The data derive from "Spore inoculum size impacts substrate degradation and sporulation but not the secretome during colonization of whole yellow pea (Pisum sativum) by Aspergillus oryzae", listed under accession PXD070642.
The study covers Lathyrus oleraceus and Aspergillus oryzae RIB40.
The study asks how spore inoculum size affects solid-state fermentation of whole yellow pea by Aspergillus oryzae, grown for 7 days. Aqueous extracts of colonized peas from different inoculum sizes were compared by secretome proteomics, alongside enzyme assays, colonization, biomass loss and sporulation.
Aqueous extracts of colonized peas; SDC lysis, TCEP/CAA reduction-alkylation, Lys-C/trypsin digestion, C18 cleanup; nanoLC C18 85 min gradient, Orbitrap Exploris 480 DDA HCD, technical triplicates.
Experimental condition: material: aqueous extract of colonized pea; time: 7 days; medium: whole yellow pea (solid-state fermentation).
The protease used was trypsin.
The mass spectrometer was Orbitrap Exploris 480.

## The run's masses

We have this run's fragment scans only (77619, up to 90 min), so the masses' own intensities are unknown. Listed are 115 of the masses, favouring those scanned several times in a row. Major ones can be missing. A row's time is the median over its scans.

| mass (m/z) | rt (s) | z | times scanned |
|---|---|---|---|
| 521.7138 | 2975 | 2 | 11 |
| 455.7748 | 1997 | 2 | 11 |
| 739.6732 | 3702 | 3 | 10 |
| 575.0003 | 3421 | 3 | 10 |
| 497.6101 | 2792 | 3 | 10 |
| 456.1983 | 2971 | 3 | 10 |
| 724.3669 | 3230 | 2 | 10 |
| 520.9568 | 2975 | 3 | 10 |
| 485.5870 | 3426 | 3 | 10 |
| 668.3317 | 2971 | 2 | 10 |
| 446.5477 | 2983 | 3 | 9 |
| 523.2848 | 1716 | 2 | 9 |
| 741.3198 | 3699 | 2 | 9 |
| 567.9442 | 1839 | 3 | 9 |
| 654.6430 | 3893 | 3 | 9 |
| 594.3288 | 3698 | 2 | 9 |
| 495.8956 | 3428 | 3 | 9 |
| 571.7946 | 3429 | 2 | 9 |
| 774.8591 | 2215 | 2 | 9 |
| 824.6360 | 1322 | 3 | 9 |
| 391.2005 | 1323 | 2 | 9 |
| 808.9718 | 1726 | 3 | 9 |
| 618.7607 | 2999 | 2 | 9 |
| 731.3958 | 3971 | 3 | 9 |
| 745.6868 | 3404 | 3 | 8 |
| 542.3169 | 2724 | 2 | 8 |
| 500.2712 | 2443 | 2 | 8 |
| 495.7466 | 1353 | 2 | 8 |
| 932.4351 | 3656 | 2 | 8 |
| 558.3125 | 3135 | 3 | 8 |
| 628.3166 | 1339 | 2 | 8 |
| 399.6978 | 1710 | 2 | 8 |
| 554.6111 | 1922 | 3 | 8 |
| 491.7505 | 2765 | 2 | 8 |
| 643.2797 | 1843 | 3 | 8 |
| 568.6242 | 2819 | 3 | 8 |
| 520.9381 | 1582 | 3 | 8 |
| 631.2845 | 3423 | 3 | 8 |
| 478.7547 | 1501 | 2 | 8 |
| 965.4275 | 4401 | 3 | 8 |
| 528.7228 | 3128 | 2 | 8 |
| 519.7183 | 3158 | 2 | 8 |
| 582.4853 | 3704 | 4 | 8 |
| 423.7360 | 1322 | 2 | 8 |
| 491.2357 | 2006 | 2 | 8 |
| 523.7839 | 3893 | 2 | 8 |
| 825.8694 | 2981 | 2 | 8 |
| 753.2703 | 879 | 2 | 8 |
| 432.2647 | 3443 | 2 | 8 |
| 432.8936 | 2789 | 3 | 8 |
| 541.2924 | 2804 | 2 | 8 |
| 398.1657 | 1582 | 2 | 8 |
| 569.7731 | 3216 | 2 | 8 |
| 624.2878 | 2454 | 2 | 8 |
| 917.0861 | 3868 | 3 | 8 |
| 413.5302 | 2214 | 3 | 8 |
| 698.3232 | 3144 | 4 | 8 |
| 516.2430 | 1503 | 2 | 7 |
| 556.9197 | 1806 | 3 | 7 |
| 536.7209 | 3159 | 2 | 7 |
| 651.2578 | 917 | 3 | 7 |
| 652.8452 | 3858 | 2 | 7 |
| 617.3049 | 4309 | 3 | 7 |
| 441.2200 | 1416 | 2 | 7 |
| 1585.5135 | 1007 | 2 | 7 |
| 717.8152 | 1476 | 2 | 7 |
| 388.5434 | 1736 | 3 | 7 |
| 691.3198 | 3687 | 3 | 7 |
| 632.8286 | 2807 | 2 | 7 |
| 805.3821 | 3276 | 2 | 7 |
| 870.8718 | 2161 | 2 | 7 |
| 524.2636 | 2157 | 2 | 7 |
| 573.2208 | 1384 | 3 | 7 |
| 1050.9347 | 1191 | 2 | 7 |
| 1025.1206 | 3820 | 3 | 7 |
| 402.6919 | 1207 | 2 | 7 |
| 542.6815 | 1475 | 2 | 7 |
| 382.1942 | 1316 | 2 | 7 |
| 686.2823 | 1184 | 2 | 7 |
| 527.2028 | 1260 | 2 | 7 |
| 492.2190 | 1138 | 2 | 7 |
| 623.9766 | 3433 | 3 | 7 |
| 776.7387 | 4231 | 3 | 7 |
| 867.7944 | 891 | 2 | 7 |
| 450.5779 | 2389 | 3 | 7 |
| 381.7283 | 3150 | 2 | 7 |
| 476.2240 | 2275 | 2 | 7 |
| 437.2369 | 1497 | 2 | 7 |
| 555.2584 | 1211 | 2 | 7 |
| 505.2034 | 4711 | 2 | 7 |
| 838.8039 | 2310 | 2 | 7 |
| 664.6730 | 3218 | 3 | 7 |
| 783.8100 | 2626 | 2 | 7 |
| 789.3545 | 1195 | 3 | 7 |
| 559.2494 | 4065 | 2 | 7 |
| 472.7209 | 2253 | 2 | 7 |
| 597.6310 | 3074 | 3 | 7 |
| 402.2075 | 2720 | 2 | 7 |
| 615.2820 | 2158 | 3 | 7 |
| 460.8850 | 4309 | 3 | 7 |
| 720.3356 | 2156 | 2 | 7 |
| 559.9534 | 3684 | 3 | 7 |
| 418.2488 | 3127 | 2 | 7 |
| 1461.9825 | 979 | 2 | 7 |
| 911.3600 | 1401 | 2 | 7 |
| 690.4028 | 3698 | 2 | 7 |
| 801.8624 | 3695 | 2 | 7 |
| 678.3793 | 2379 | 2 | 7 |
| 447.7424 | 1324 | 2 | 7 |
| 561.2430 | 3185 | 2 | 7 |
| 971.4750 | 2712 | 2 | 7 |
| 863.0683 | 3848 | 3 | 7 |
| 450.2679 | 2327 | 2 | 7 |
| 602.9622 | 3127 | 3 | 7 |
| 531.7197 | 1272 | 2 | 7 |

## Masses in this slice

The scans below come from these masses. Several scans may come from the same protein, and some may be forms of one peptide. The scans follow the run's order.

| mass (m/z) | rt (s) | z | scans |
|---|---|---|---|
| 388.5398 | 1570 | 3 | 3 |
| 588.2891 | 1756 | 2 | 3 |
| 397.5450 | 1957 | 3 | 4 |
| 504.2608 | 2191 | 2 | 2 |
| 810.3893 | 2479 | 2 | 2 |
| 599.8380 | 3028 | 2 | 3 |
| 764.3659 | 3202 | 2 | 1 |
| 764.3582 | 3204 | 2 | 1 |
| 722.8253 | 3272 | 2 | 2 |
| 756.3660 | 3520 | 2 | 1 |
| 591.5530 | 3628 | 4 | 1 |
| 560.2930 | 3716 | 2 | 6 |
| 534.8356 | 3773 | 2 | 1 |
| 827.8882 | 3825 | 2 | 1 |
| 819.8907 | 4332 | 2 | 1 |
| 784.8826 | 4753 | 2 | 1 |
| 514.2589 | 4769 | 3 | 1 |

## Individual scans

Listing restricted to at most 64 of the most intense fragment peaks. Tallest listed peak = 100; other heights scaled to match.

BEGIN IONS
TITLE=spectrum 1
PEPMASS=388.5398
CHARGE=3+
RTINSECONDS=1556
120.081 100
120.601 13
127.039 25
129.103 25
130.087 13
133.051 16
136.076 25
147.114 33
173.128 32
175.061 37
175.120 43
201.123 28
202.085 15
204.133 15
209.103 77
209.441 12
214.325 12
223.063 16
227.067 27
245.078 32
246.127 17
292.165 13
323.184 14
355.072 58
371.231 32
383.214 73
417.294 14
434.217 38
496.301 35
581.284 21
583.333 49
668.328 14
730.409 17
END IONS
Peak annotations: 175.120 = y1; 383.214 = y3; 496.301 = y4; 583.333 = y5; 292.165 = y5++; 730.409 = y6; 209.103 = b2; 434.217 = b4; 581.284 = b5; 668.328 = b6; 173.128 = SI-CO internal; 201.123 = SI internal; 120.081 = Imm-F
Sequence: HAPQFSIAHR - near certain

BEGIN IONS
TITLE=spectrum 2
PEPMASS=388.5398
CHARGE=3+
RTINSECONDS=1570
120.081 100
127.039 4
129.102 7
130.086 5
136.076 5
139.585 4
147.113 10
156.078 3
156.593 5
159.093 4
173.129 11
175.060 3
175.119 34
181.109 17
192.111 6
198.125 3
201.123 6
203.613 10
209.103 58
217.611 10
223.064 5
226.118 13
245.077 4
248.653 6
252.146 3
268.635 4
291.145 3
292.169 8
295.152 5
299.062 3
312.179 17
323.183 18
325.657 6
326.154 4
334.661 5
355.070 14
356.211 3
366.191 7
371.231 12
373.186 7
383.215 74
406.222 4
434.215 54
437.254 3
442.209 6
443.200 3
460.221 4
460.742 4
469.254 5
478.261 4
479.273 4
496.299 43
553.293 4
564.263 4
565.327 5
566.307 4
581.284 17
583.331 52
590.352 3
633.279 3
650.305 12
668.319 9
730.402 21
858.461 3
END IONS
Same precursor as scan 1 and at about the same time. Recurring here: scan 1's b5, b6, y1, y3, y4, y5, y5++ and y6.
Peak annotations: 175.119 = y1; 312.179 = y2; 156.593 = y2++; 383.215 = y3; 192.111 = y3++; 496.299 = y4; 248.653 = y4++; 583.331 = y5; 292.169 = y5++; 730.402 = y6; 858.461 = y7; 478.261 = y8++; 209.103 = b2; 434.215 = b4; 217.611 = b4++; 581.284 = b5; 291.145 = b5++; 668.319 = b6; 334.661 = b6++; 295.152 = y2-NH3; 366.191 = y3-NH3; 479.273 = y4-NH3; 565.327 = y5-H2O; 566.307 = y5-NH3; 469.254 = y8-H2O++; 564.263 = b5-NH3; 650.305 = b6-H2O; 325.657 = b6-H2O++; 181.109 = a2; 406.222 = a4; 553.293 = a5; 173.129 = SI-CO internal; 198.125 = PQ-CO internal; 201.123 = SI internal; 226.118 = PQ internal; 373.186 = PQF internal; 460.221 = PQFS internal; 120.081 = Imm-F
Sequence: HAPQFSIAHR - near certain

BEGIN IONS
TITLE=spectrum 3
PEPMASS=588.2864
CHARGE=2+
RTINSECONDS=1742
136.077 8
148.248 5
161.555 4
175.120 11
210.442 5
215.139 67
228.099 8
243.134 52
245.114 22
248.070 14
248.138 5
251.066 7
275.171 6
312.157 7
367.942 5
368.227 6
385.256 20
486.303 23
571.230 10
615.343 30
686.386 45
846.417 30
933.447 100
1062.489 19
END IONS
Peak annotations: 175.120 = y1; 385.256 = y3; 486.303 = y4; 615.343 = y5; 686.386 = y6; 846.417 = y7; 933.447 = y8; 1062.489 = y9; 243.134 = b2; 368.227 = y3-NH3; 312.157 = b3-H2O; 215.139 = a2; 248.070 = SC(+57.02) internal
Sequence: LESC(+57.02)AETPIR - near certain

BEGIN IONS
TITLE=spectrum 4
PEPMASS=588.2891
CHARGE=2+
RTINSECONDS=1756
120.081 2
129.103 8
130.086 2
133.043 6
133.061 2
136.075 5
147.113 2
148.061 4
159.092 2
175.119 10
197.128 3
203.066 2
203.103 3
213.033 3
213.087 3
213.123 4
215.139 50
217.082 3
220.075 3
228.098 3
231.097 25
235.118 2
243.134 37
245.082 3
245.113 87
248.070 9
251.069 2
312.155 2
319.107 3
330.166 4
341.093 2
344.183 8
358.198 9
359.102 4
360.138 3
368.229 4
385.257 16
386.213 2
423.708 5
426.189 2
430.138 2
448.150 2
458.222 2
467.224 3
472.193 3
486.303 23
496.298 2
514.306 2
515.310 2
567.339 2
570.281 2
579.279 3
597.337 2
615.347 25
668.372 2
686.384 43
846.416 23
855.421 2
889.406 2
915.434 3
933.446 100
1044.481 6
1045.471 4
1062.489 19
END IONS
The same precursor as scan 3 and at about the same time. Recurring here: scan 3's y1, y3, y4, y5, y6, y7, y8 and y9.
Peak annotations: 175.119 = y1; 385.257 = y3; 486.303 = y4; 615.347 = y5; 686.384 = y6; 846.416 = y7; 423.708 = y7++; 933.446 = y8; 467.224 = y8++; 1062.489 = y9; 243.134 = b2; 330.166 = b3; 368.229 = y3-NH3; 597.337 = y5-H2O; 668.372 = y6-H2O; 915.434 = y8-H2O; 458.222 = y8-H2O++; 1044.481 = y9-H2O; 1045.471 = y9-NH3; 312.155 = b3-H2O; 215.139 = a2; 579.279 = precursor-H2O++; 203.103 = ET-CO internal; 213.087 = ET-H2O internal; 217.082 = ES internal; 220.075 = SC(+57.02)-CO internal; 231.097 = ET internal; 248.070 = SC(+57.02) internal; 319.107 = SC(+57.02)A internal; 448.150 = ESC(+57.02)A internal; 133.043 = Imm-C(cam)
Sequence: LESC(+57.02)AETPIR - near certain

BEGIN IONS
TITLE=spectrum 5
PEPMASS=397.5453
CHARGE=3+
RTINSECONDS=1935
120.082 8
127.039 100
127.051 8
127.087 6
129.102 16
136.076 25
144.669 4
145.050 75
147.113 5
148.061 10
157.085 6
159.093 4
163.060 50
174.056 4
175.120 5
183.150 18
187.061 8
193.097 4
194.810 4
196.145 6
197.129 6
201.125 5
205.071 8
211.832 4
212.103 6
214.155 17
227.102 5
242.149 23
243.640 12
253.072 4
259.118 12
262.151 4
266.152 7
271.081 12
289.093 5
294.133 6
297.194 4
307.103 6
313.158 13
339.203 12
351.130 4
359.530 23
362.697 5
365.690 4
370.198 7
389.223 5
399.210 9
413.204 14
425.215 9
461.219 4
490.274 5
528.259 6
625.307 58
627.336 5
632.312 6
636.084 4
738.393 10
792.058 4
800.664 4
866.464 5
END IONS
Peak annotations: 175.120 = y1; 262.151 = y2; 399.210 = y3; 528.259 = y4; 625.307 = y5; 313.158 = y5++; 738.393 = y6; 866.464 = y7; 490.274 = y8++; 212.103 = b3; 425.215 = y7-NH3++
Sequence: GGPLQIPEHSR - near certain

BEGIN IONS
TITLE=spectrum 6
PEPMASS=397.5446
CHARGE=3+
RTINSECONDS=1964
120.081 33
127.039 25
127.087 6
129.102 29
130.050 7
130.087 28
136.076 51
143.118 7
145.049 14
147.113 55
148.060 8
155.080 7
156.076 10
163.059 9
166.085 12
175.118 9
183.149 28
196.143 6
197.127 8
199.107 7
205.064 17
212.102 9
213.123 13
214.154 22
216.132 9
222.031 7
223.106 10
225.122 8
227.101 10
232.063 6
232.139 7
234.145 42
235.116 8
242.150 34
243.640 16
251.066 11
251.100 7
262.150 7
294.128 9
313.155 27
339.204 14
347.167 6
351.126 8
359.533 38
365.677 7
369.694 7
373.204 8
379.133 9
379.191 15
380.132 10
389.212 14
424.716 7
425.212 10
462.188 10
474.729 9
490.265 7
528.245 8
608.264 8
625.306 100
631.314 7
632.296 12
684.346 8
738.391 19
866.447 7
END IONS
Same precursor as scan 5 and at about the same time. Recurring here: that scan's b3, y1, y2, y5, y5++, y6, y7 and y8++.
Peak annotations: 175.118 = y1; 262.150 = y2; 528.245 = y4; 625.306 = y5; 313.155 = y5++; 738.391 = y6; 369.694 = y6++; 866.447 = y7; 490.265 = y8++; 359.533 = y9+++; 212.102 = b3; 424.716 = y7-H2O++; 425.212 = y7-NH3++
Sequence: GGPLQIPEHSR - very likely

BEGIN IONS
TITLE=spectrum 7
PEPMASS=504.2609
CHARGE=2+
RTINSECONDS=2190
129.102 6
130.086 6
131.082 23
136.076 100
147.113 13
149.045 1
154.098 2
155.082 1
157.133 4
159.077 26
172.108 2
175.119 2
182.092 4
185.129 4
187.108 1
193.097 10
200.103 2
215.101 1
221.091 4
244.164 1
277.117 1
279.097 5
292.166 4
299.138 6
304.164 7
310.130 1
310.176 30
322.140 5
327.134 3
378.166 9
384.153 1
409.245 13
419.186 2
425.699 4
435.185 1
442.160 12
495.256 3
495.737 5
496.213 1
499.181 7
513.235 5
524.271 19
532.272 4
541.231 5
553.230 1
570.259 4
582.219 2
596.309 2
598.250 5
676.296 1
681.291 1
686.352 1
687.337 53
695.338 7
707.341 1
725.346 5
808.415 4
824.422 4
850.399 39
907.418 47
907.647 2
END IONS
Peak annotations: 175.119 = y1; 304.164 = y2; 419.186 = y3; 532.272 = y4; 695.338 = y5; 808.415 = y6; 200.103 = b2; 182.092 = b2-H2O; 686.352 = b6-H2O; 687.337 = b6-NH3; 172.108 = a2; 495.256 = precursor-H2O++; 136.076 = Imm-Y
Sequence: QAIYLDER - near certain
Another precursor seems to contribute: TGYYDVYK [z=2] - 147.113 = y1; 159.077 = b2; 310.176 = y2; 322.140 = b3; 409.245 = y3; 524.271 = y4; 850.399 = y6; 907.418 = y7

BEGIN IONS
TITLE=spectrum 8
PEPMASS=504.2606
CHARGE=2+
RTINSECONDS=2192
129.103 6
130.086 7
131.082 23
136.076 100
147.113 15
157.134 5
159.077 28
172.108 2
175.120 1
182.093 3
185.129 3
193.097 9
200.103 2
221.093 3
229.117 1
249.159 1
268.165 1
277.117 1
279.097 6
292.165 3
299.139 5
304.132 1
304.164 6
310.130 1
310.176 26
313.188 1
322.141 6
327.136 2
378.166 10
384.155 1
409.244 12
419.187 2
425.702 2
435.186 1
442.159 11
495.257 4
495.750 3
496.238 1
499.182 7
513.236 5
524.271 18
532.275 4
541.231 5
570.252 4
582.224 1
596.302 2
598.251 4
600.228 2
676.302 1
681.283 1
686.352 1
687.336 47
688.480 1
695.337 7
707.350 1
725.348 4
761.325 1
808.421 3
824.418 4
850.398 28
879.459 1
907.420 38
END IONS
Same precursor as scan 7 and at about the same time. Shared peaks include that scan's b2, y1, y2, y3, y4, y5 and y6.
Peak annotations: 175.120 = y1; 304.164 = y2; 419.187 = y3; 532.275 = y4; 695.337 = y5; 808.421 = y6; 879.459 = y7; 200.103 = b2; 313.188 = b3; 182.093 = b2-H2O; 686.352 = b6-H2O; 687.336 = b6-NH3; 172.108 = a2; 495.257 = precursor-H2O++; 495.750 = precursor-NH3++; 136.076 = Imm-Y
Sequence: QAIYLDER - near certain
Another precursor seems to contribute: TGYYDVYK [z=2] - 147.113 = y1; 159.077 = b2; 310.176 = y2; 322.141 = b3; 409.244 = y3; 524.271 = y4; 600.228 = b5; 850.398 = y6; 907.420 = y7

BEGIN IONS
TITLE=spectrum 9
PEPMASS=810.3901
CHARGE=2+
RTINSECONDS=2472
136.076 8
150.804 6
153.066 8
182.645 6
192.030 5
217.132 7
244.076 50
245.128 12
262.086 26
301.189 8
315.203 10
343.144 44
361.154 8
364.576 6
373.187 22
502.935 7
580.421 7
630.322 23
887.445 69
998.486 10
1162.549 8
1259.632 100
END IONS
Peak annotations: 315.203 = y3; 887.445 = y9; 1259.632 = y12; 630.322 = y12++; 262.086 = b2; 361.154 = b3; 998.486 = y10-NH3; 244.076 = b2-H2O; 343.144 = b3-H2O; 217.132 = PF-CO internal; 245.128 = PF internal; 373.187 = PFQ internal
Sequence: C(+57.02)TVPFQPATDSTPAK - very likely

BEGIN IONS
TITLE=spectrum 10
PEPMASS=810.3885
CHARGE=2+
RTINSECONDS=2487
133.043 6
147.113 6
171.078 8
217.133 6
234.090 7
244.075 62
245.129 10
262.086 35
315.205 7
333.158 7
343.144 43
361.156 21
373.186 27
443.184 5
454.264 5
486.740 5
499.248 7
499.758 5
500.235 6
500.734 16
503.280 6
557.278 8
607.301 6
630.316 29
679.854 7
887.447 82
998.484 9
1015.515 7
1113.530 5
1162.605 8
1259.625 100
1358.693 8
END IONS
The same precursor as scan 9 and at about the same time. The peaks in common include scan 9's b2, b3, y3, y9, y12 and y12++.
Peak annotations: 147.113 = y1; 315.205 = y3; 503.280 = y5; 887.447 = y9; 1015.515 = y10; 1259.625 = y12; 630.316 = y12++; 1358.693 = y13; 679.854 = y13++; 262.086 = b2; 361.156 = b3; 998.484 = y10-NH3; 499.248 = y10-H2O++; 244.075 = b2-H2O; 343.144 = b3-H2O; 133.043 = a1; 234.090 = a2; 333.158 = a3; 217.133 = PF-CO internal; 245.129 = PF internal; 373.186 = PFQ internal
Sequence: C(+57.02)TVPFQPATDSTPAK - near certain

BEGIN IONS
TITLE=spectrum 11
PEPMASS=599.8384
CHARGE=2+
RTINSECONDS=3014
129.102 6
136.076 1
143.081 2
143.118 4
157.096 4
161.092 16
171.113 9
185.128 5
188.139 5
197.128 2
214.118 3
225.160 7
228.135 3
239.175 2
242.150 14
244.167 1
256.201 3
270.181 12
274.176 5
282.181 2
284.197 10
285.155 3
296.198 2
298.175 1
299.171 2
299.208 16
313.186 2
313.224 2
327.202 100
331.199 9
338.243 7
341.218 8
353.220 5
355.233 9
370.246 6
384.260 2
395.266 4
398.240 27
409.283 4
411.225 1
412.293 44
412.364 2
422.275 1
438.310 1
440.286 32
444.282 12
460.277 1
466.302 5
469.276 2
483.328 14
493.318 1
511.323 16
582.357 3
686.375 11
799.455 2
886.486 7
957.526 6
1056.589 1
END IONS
Peak annotations: 460.277 = y4; 686.375 = y6; 799.455 = y7; 886.486 = y8; 957.526 = y9; 1056.589 = y10; 143.081 = b2; 242.150 = b3; 313.186 = b4; 129.102 = y1-H2O
Sequence: AAVASLPELAEK - very likely

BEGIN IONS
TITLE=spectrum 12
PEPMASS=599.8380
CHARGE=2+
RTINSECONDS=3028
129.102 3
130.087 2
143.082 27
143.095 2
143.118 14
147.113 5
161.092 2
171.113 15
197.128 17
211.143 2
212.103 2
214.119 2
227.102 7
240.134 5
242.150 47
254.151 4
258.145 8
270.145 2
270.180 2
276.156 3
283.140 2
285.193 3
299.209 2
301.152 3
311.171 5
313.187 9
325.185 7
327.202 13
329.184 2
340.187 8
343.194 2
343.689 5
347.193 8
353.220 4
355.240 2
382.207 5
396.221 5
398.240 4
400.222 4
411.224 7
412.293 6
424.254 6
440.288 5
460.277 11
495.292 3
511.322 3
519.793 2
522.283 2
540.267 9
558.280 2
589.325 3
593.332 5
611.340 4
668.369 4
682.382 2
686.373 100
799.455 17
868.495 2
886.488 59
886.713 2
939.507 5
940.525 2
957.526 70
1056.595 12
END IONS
The same precursor as scan 11 and at about the same time. Recurring here: that scan's b3, b4, y4, y6, y7, y8, y9 and y10.
Peak annotations: 147.113 = y1; 276.156 = y2; 347.193 = y3; 460.277 = y4; 589.325 = y5; 686.373 = y6; 343.689 = y6++; 799.455 = y7; 886.488 = y8; 957.526 = y9; 1056.595 = y10; 143.082 = b2; 242.150 = b3; 313.187 = b4; 400.222 = b5; 129.102 = y1-H2O; 130.087 = y1-NH3; 258.145 = y2-H2O; 329.184 = y3-H2O; 668.369 = y6-H2O; 939.507 = y9-H2O; 519.793 = y10-H2O++; 382.207 = b5-H2O; 495.292 = b6-H2O; 285.193 = a4; 143.118 = AV-CO internal; 171.113 = AV internal; 211.143 = LP internal; 227.102 = PE internal; 340.187 = LPE internal; 411.224 = PELA internal; 540.267 = PELAE internal
Sequence: AAVASLPELAEK - near certain

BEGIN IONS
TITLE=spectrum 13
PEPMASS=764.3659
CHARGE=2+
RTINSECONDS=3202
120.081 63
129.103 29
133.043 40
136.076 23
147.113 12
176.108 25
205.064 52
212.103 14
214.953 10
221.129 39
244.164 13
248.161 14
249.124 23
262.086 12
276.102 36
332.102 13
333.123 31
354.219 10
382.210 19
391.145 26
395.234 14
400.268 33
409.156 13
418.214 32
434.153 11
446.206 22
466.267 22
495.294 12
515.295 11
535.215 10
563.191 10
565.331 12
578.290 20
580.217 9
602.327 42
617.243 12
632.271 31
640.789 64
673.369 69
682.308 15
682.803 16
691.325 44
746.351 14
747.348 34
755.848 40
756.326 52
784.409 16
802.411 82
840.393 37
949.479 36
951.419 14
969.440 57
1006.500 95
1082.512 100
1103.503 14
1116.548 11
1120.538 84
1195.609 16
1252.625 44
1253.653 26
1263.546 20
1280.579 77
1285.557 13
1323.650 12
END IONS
Peak annotations: 147.113 = y1; 248.161 = y2; 395.234 = y3; 466.267 = y4; 565.331 = y5; 840.393 = y7; 969.440 = y8; 1082.512 = y9; 1195.609 = y10; 1252.625 = y11; 1323.650 = y12; 205.064 = b2; 276.102 = b3; 333.123 = b4; 446.206 = b5; 1280.579 = b12; 129.103 = y1-H2O; 951.419 = y8-H2O; 212.103 = b3-CH4SO; 382.210 = b5-CH4SO; 495.294 = b6-CH4SO; 418.214 = a5; 755.848 = precursor-NH3++; 120.081 = Imm-F; 133.043 = Imm-C(cam)
Sequence: M(+15.99)GAGIIEC(+57.02)DVAFTK - near certain

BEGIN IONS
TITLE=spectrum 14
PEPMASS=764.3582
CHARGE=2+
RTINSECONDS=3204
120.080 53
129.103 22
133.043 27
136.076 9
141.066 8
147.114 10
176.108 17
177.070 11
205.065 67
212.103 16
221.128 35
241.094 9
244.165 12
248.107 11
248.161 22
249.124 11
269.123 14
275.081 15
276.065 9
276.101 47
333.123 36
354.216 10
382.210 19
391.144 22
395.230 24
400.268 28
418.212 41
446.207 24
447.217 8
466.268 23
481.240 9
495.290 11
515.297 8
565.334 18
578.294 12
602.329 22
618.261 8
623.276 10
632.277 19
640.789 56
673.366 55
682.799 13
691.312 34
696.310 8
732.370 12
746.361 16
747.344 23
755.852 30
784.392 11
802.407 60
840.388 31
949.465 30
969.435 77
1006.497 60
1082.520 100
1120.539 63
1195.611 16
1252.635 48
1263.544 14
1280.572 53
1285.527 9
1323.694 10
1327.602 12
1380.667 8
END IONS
Same precursor as scan 13 and at about the same time. Shared peaks include scan 13's y3, y4, y5, y7, y8, y9, y10 and y11.
Peak annotations: 147.114 = y1; 248.161 = y2; 395.230 = y3; 466.268 = y4; 565.334 = y5; 840.388 = y7; 969.435 = y8; 1082.520 = y9; 1195.611 = y10; 1252.635 = y11; 1380.667 = y13; 205.065 = b2; 276.101 = b3; 333.123 = b4; 446.207 = b5; 1280.572 = b12; 129.103 = y1-H2O; 141.066 = b2-CH4SO; 212.103 = b3-CH4SO; 269.123 = b4-CH4SO; 382.210 = b5-CH4SO; 495.290 = b6-CH4SO; 177.070 = a2; 248.107 = a3; 418.212 = a5; 755.852 = precursor-NH3++; 221.128 = FT-CO internal; 249.124 = FT internal; 276.065 = C(+57.02)D internal; 120.080 = Imm-F; 133.043 = Imm-C(cam)
Sequence: M(+15.99)GAGIIEC(+57.02)DVAFTK - near certain

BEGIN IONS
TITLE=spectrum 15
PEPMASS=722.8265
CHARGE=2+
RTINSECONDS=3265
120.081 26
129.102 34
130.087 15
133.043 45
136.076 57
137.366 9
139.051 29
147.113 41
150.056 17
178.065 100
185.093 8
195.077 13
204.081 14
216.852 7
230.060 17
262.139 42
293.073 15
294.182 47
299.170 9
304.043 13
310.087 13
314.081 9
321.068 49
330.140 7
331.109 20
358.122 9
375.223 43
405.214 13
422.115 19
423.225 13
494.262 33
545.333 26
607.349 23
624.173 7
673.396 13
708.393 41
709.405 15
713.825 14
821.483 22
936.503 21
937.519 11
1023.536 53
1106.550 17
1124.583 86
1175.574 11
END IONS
Peak annotations: 147.113 = y1; 294.182 = y2; 423.225 = y3; 494.262 = y4; 607.349 = y5; 708.393 = y6; 821.483 = y7; 936.503 = y8; 1023.536 = y9; 1124.583 = y10; 321.068 = b2; 422.115 = b3; 624.173 = b5; 129.102 = y1-H2O; 130.087 = y1-NH3; 405.214 = y3-H2O; 133.043 = a1; 293.073 = a2; 713.825 = precursor-H2O++; 120.081 = Imm-F
Sequence: C(+57.02)C(+57.02)TSDITLAEFK - near certain

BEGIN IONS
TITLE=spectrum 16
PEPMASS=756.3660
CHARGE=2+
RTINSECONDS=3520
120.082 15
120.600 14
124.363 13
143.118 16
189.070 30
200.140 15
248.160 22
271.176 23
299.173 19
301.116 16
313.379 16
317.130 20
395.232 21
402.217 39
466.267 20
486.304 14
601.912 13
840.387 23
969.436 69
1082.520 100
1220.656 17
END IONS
Compared with scan 14, the neutral mass is about 15.98 Da lighter. Shared peaks include scan 14's y2, y3, y4, y7, y8 and y9. Shifted by that mass: that scan's b4 to 317.130.
Peak annotations: 248.160 = y2; 395.232 = y3; 466.267 = y4; 840.387 = y7; 969.436 = y8; 1082.520 = y9; 189.070 = b2; 317.130 = b4; 299.173 = GAGI internal; 120.082 = Imm-F
Sequence: MGAGIIEC(+57.02)DVAFTK - near certain

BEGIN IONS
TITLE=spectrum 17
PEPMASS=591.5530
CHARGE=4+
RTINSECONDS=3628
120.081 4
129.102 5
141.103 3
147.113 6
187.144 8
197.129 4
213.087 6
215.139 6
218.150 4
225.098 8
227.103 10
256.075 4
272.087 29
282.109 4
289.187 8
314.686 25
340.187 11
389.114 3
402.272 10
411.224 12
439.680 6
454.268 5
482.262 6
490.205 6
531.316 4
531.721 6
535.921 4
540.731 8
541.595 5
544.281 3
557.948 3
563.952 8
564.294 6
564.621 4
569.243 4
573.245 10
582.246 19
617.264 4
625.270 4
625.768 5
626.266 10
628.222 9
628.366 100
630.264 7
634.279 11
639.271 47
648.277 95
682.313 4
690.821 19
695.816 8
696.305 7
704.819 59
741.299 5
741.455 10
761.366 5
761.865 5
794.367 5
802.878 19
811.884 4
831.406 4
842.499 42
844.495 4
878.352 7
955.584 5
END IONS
Peak annotations: 147.113 = y1; 218.150 = y2; 289.187 = y3; 402.272 = y4; 531.316 = y5; 628.366 = y6; 314.686 = y6++; 741.455 = y7; 842.499 = y8; 955.584 = y9; 225.098 = b2; 741.299 = b6; 878.352 = b7; 439.680 = b7++; 490.205 = b8++; 540.731 = b9++; 648.277 = b11++; 704.819 = b12++; 761.366 = b13++; 811.884 = b14++; 541.595 = b14+++; 129.102 = y1-H2O; 531.721 = b9-H2O++; 582.246 = b10-H2O++; 639.271 = b11-H2O++; 695.816 = b12-H2O++; 696.305 = b12-NH3++; 802.878 = b14-H2O++; 187.144 = LT-CO internal; 197.129 = LT-H2O internal; 215.139 = LT internal; 227.103 = PE internal; 340.187 = IPE internal; 411.224 = PELA internal; 482.262 = PELAA internal; 761.865 = b13++ isotope
Sequence: HSQC(+57.02)DLHTTTNILTIPELAAK - near certain

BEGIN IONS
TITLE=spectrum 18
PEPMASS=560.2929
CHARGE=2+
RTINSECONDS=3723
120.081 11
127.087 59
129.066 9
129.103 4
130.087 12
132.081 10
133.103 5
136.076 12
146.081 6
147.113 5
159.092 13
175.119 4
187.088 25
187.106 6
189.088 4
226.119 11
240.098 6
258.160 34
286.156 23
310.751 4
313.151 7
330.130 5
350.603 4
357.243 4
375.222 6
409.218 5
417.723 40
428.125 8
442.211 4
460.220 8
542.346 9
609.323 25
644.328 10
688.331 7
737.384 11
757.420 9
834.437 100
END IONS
Peak annotations: 147.113 = y1; 375.222 = y3; 609.323 = y5; 737.384 = y6; 834.437 = y7; 417.723 = y7++; 286.156 = b2; 129.103 = y1-H2O; 130.087 = y1-NH3; 258.160 = a2; 226.119 = PQ internal; 313.151 = PQS internal; 460.220 = PQSF internal; 688.331 = PQSFLD internal; 120.081 = Imm-F; 159.092 = Imm-W
Sequence: VWPQSFLDK - near certain

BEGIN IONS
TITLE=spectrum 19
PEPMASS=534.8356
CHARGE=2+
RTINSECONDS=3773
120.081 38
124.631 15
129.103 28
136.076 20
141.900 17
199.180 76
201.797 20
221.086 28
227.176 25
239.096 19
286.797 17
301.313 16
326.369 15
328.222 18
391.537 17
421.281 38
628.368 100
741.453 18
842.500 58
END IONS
Relative to scan 17, this peptide measures about 1294.53 Da lighter. Shared peaks include scan 17's y6, y7 and y8.
Peak annotations: 628.368 = y6; 741.453 = y7; 842.500 = y8; 227.176 = b2; 328.222 = b3; 129.103 = y1-H2O; 199.180 = a2
Sequence: ILTIPELAAK - very likely

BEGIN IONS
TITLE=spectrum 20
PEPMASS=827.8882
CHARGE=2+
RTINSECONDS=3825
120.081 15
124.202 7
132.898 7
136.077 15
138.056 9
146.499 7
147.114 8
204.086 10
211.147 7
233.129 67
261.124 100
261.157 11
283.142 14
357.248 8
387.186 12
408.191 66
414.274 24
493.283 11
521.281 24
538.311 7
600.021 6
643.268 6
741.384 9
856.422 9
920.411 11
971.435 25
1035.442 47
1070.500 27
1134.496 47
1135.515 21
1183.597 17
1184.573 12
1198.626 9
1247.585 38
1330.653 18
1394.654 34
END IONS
Peak annotations: 147.114 = y1; 357.248 = y3; 414.274 = y4; 920.411 = y8; 1035.442 = y9; 1134.496 = y10; 1247.585 = y11; 1394.654 = y12; 261.124 = b2; 408.191 = b3; 521.281 = b4; 741.384 = y7-CH4SO; 971.435 = y9-CH4SO; 1070.500 = y10-CH4SO; 1330.653 = y12-CH4SO; 233.129 = a2; 493.283 = a4; 211.147 = PL internal; 120.081 = Imm-F; 136.077 = Imm-Y
Sequence: PYFLVDDM(+15.99)DEGPLK - near certain

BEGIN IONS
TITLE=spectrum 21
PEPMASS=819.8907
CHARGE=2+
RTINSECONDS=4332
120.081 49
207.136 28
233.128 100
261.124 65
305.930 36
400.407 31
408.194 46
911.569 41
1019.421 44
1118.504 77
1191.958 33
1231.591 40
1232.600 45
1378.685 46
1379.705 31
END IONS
Relative to scan 20, this peptide measures about 15.99 Da lighter. Shared peaks include that scan's b2 and b3. Shifted by that mass: that scan's y10 to 1118.504, y11 to 1231.591.
Peak annotations: 1118.504 = y10; 1231.591 = y11; 261.124 = b2; 408.194 = b3; 233.128 = a2; 120.081 = Imm-F; 1232.600 = y11 isotope
Sequence: PYFLVDDMDEGPLK - very likely

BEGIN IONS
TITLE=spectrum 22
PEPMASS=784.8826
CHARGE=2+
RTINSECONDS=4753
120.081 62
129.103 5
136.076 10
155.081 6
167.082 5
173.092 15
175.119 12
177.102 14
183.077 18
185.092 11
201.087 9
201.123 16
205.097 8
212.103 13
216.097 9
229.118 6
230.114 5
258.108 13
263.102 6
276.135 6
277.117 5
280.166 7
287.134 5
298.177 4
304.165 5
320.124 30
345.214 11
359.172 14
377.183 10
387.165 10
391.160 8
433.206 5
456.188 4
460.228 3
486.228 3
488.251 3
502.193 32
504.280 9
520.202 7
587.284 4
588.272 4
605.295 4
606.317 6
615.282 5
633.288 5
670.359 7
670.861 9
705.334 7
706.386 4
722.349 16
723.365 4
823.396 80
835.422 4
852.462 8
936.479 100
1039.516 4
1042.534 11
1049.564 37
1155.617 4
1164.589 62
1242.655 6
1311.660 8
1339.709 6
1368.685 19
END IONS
Peak annotations: 175.119 = y1; 304.165 = y2; 504.280 = y4; 722.349 = y5; 823.396 = y6; 936.479 = y7; 1049.564 = y8; 1164.589 = y9; 1311.660 = y10; 1368.685 = y11; 201.087 = b2; 258.108 = b3; 520.202 = b5; 633.288 = b6; 287.134 = y2-NH3; 460.228 = y7-NH3++; 183.077 = b2-H2O; 387.165 = b4-H2O; 502.193 = b5-H2O; 615.282 = b6-H2O; 173.092 = a2; 230.114 = a3; 605.295 = a6; 177.102 = GF-CO internal; 201.123 = SL internal; 205.097 = GF internal; 229.118 = DI internal; 263.102 = FD internal; 276.135 = AGF internal; 320.124 = TW(+31.99) internal; 391.160 = AGFD internal; 433.206 = ITW(+31.99) internal; 120.081 = Imm-F
Sequence: EAGFDIITW(+31.99)SLER - very likely

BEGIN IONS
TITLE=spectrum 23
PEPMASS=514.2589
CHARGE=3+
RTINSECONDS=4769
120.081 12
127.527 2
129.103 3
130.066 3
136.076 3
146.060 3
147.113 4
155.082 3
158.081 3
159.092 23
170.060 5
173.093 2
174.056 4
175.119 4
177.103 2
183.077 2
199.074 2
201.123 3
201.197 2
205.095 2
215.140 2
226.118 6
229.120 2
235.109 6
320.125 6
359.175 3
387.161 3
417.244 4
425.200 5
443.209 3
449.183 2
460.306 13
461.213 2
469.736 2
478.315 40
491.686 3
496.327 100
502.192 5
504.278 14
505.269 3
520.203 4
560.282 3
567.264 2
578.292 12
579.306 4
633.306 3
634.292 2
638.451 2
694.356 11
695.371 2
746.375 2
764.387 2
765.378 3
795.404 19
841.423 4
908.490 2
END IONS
Compared with scan 22, this peptide measures about 28.00 Da lighter. The peaks in common include scan 22's b5, y1 and y4. Shifted by that mass: scan 22's y5 to 694.356, y6 to 795.404, y7 to 908.490.
Peak annotations: 175.119 = y1; 417.244 = y3; 504.278 = y4; 694.356 = y5; 795.404 = y6; 908.490 = y7; 520.203 = b5; 746.375 = b7; 560.282 = y9-NH3++; 183.077 = b2-H2O; 387.161 = b4-H2O; 502.192 = b5-H2O; 173.093 = a2; 320.125 = GFD internal; 120.081 = Imm-F; 159.092 = Imm-W
Sequence: EAGFDIITW(+3.99)SLER - very likely

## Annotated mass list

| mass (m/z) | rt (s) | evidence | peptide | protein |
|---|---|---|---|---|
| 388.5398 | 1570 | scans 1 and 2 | HAPQFSIAHR | glycerophosphodiester phosphodiesterase (Q2UP49) |
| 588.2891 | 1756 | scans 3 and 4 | LESC(+57.02)AETPIR | glycerophosphodiester phosphodiesterase (Q2UP49) |
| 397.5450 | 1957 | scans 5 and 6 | GGPLQIPEHSR | glycerophosphodiester phosphodiesterase (Q2UP49) |
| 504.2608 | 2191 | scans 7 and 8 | QAIYLDER | glycerophosphodiester phosphodiesterase (Q2UP49) |
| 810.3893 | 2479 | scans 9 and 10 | C(+57.02)TVPFQPATDSTPAK | glycerophosphodiester phosphodiesterase (Q2UP49) |
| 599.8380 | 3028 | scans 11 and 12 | AAVASLPELAEK | glycerophosphodiester phosphodiesterase (Q2UP49) |
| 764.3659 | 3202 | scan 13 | M(+15.99)GAGIIEC(+57.02)DVAFTK | glycerophosphodiester phosphodiesterase (Q2UP49) |
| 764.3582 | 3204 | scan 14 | M(+15.99)GAGIIEC(+57.02)DVAFTK | glycerophosphodiester phosphodiesterase (Q2UP49) |
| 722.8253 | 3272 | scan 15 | C(+57.02)C(+57.02)TSDITLAEFK | glycerophosphodiester phosphodiesterase (Q2UP49) |
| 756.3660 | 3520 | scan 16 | MGAGIIEC(+57.02)DVAFTK | glycerophosphodiester phosphodiesterase (Q2UP49) |
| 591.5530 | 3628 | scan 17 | HSQC(+57.02)DLHTTTNILTIPELAAK | glycerophosphodiester phosphodiesterase (Q2UP49) |
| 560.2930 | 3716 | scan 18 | VWPQSFLDK | glycerophosphodiester phosphodiesterase (Q2UP49) |
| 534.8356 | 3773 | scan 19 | ILTIPELAAK | glycerophosphodiester phosphodiesterase (Q2UP49) |
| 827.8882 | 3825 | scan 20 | PYFLVDDM(+15.99)DEGPLK | glycerophosphodiester phosphodiesterase (Q2UP49) |
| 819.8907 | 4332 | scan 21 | PYFLVDDMDEGPLK | glycerophosphodiester phosphodiesterase (Q2UP49) |
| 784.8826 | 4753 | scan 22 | EAGFDIITW(+31.99)SLER | glycerophosphodiester phosphodiesterase (Q2UP49) |
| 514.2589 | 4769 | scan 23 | EAGFDIITW(+3.99)SLER | glycerophosphodiester phosphodiesterase (Q2UP49) |

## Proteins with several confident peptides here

- Scans 1, 2, 3, 4, 5, 6, 7, 8, 9, 10, 11, 12, 13, 14, 15, 16, 17, 18, 19, 20, 21, 22 and 23: 13 peptides of glycerophosphodiester phosphodiesterase (AO090001000113, Q2UP49). These scans cover residues 40-53, 56-86, 95-108, 116-151, 154-165, 259-267, 282-289, 298-309 and 341-353 of its 415 residues.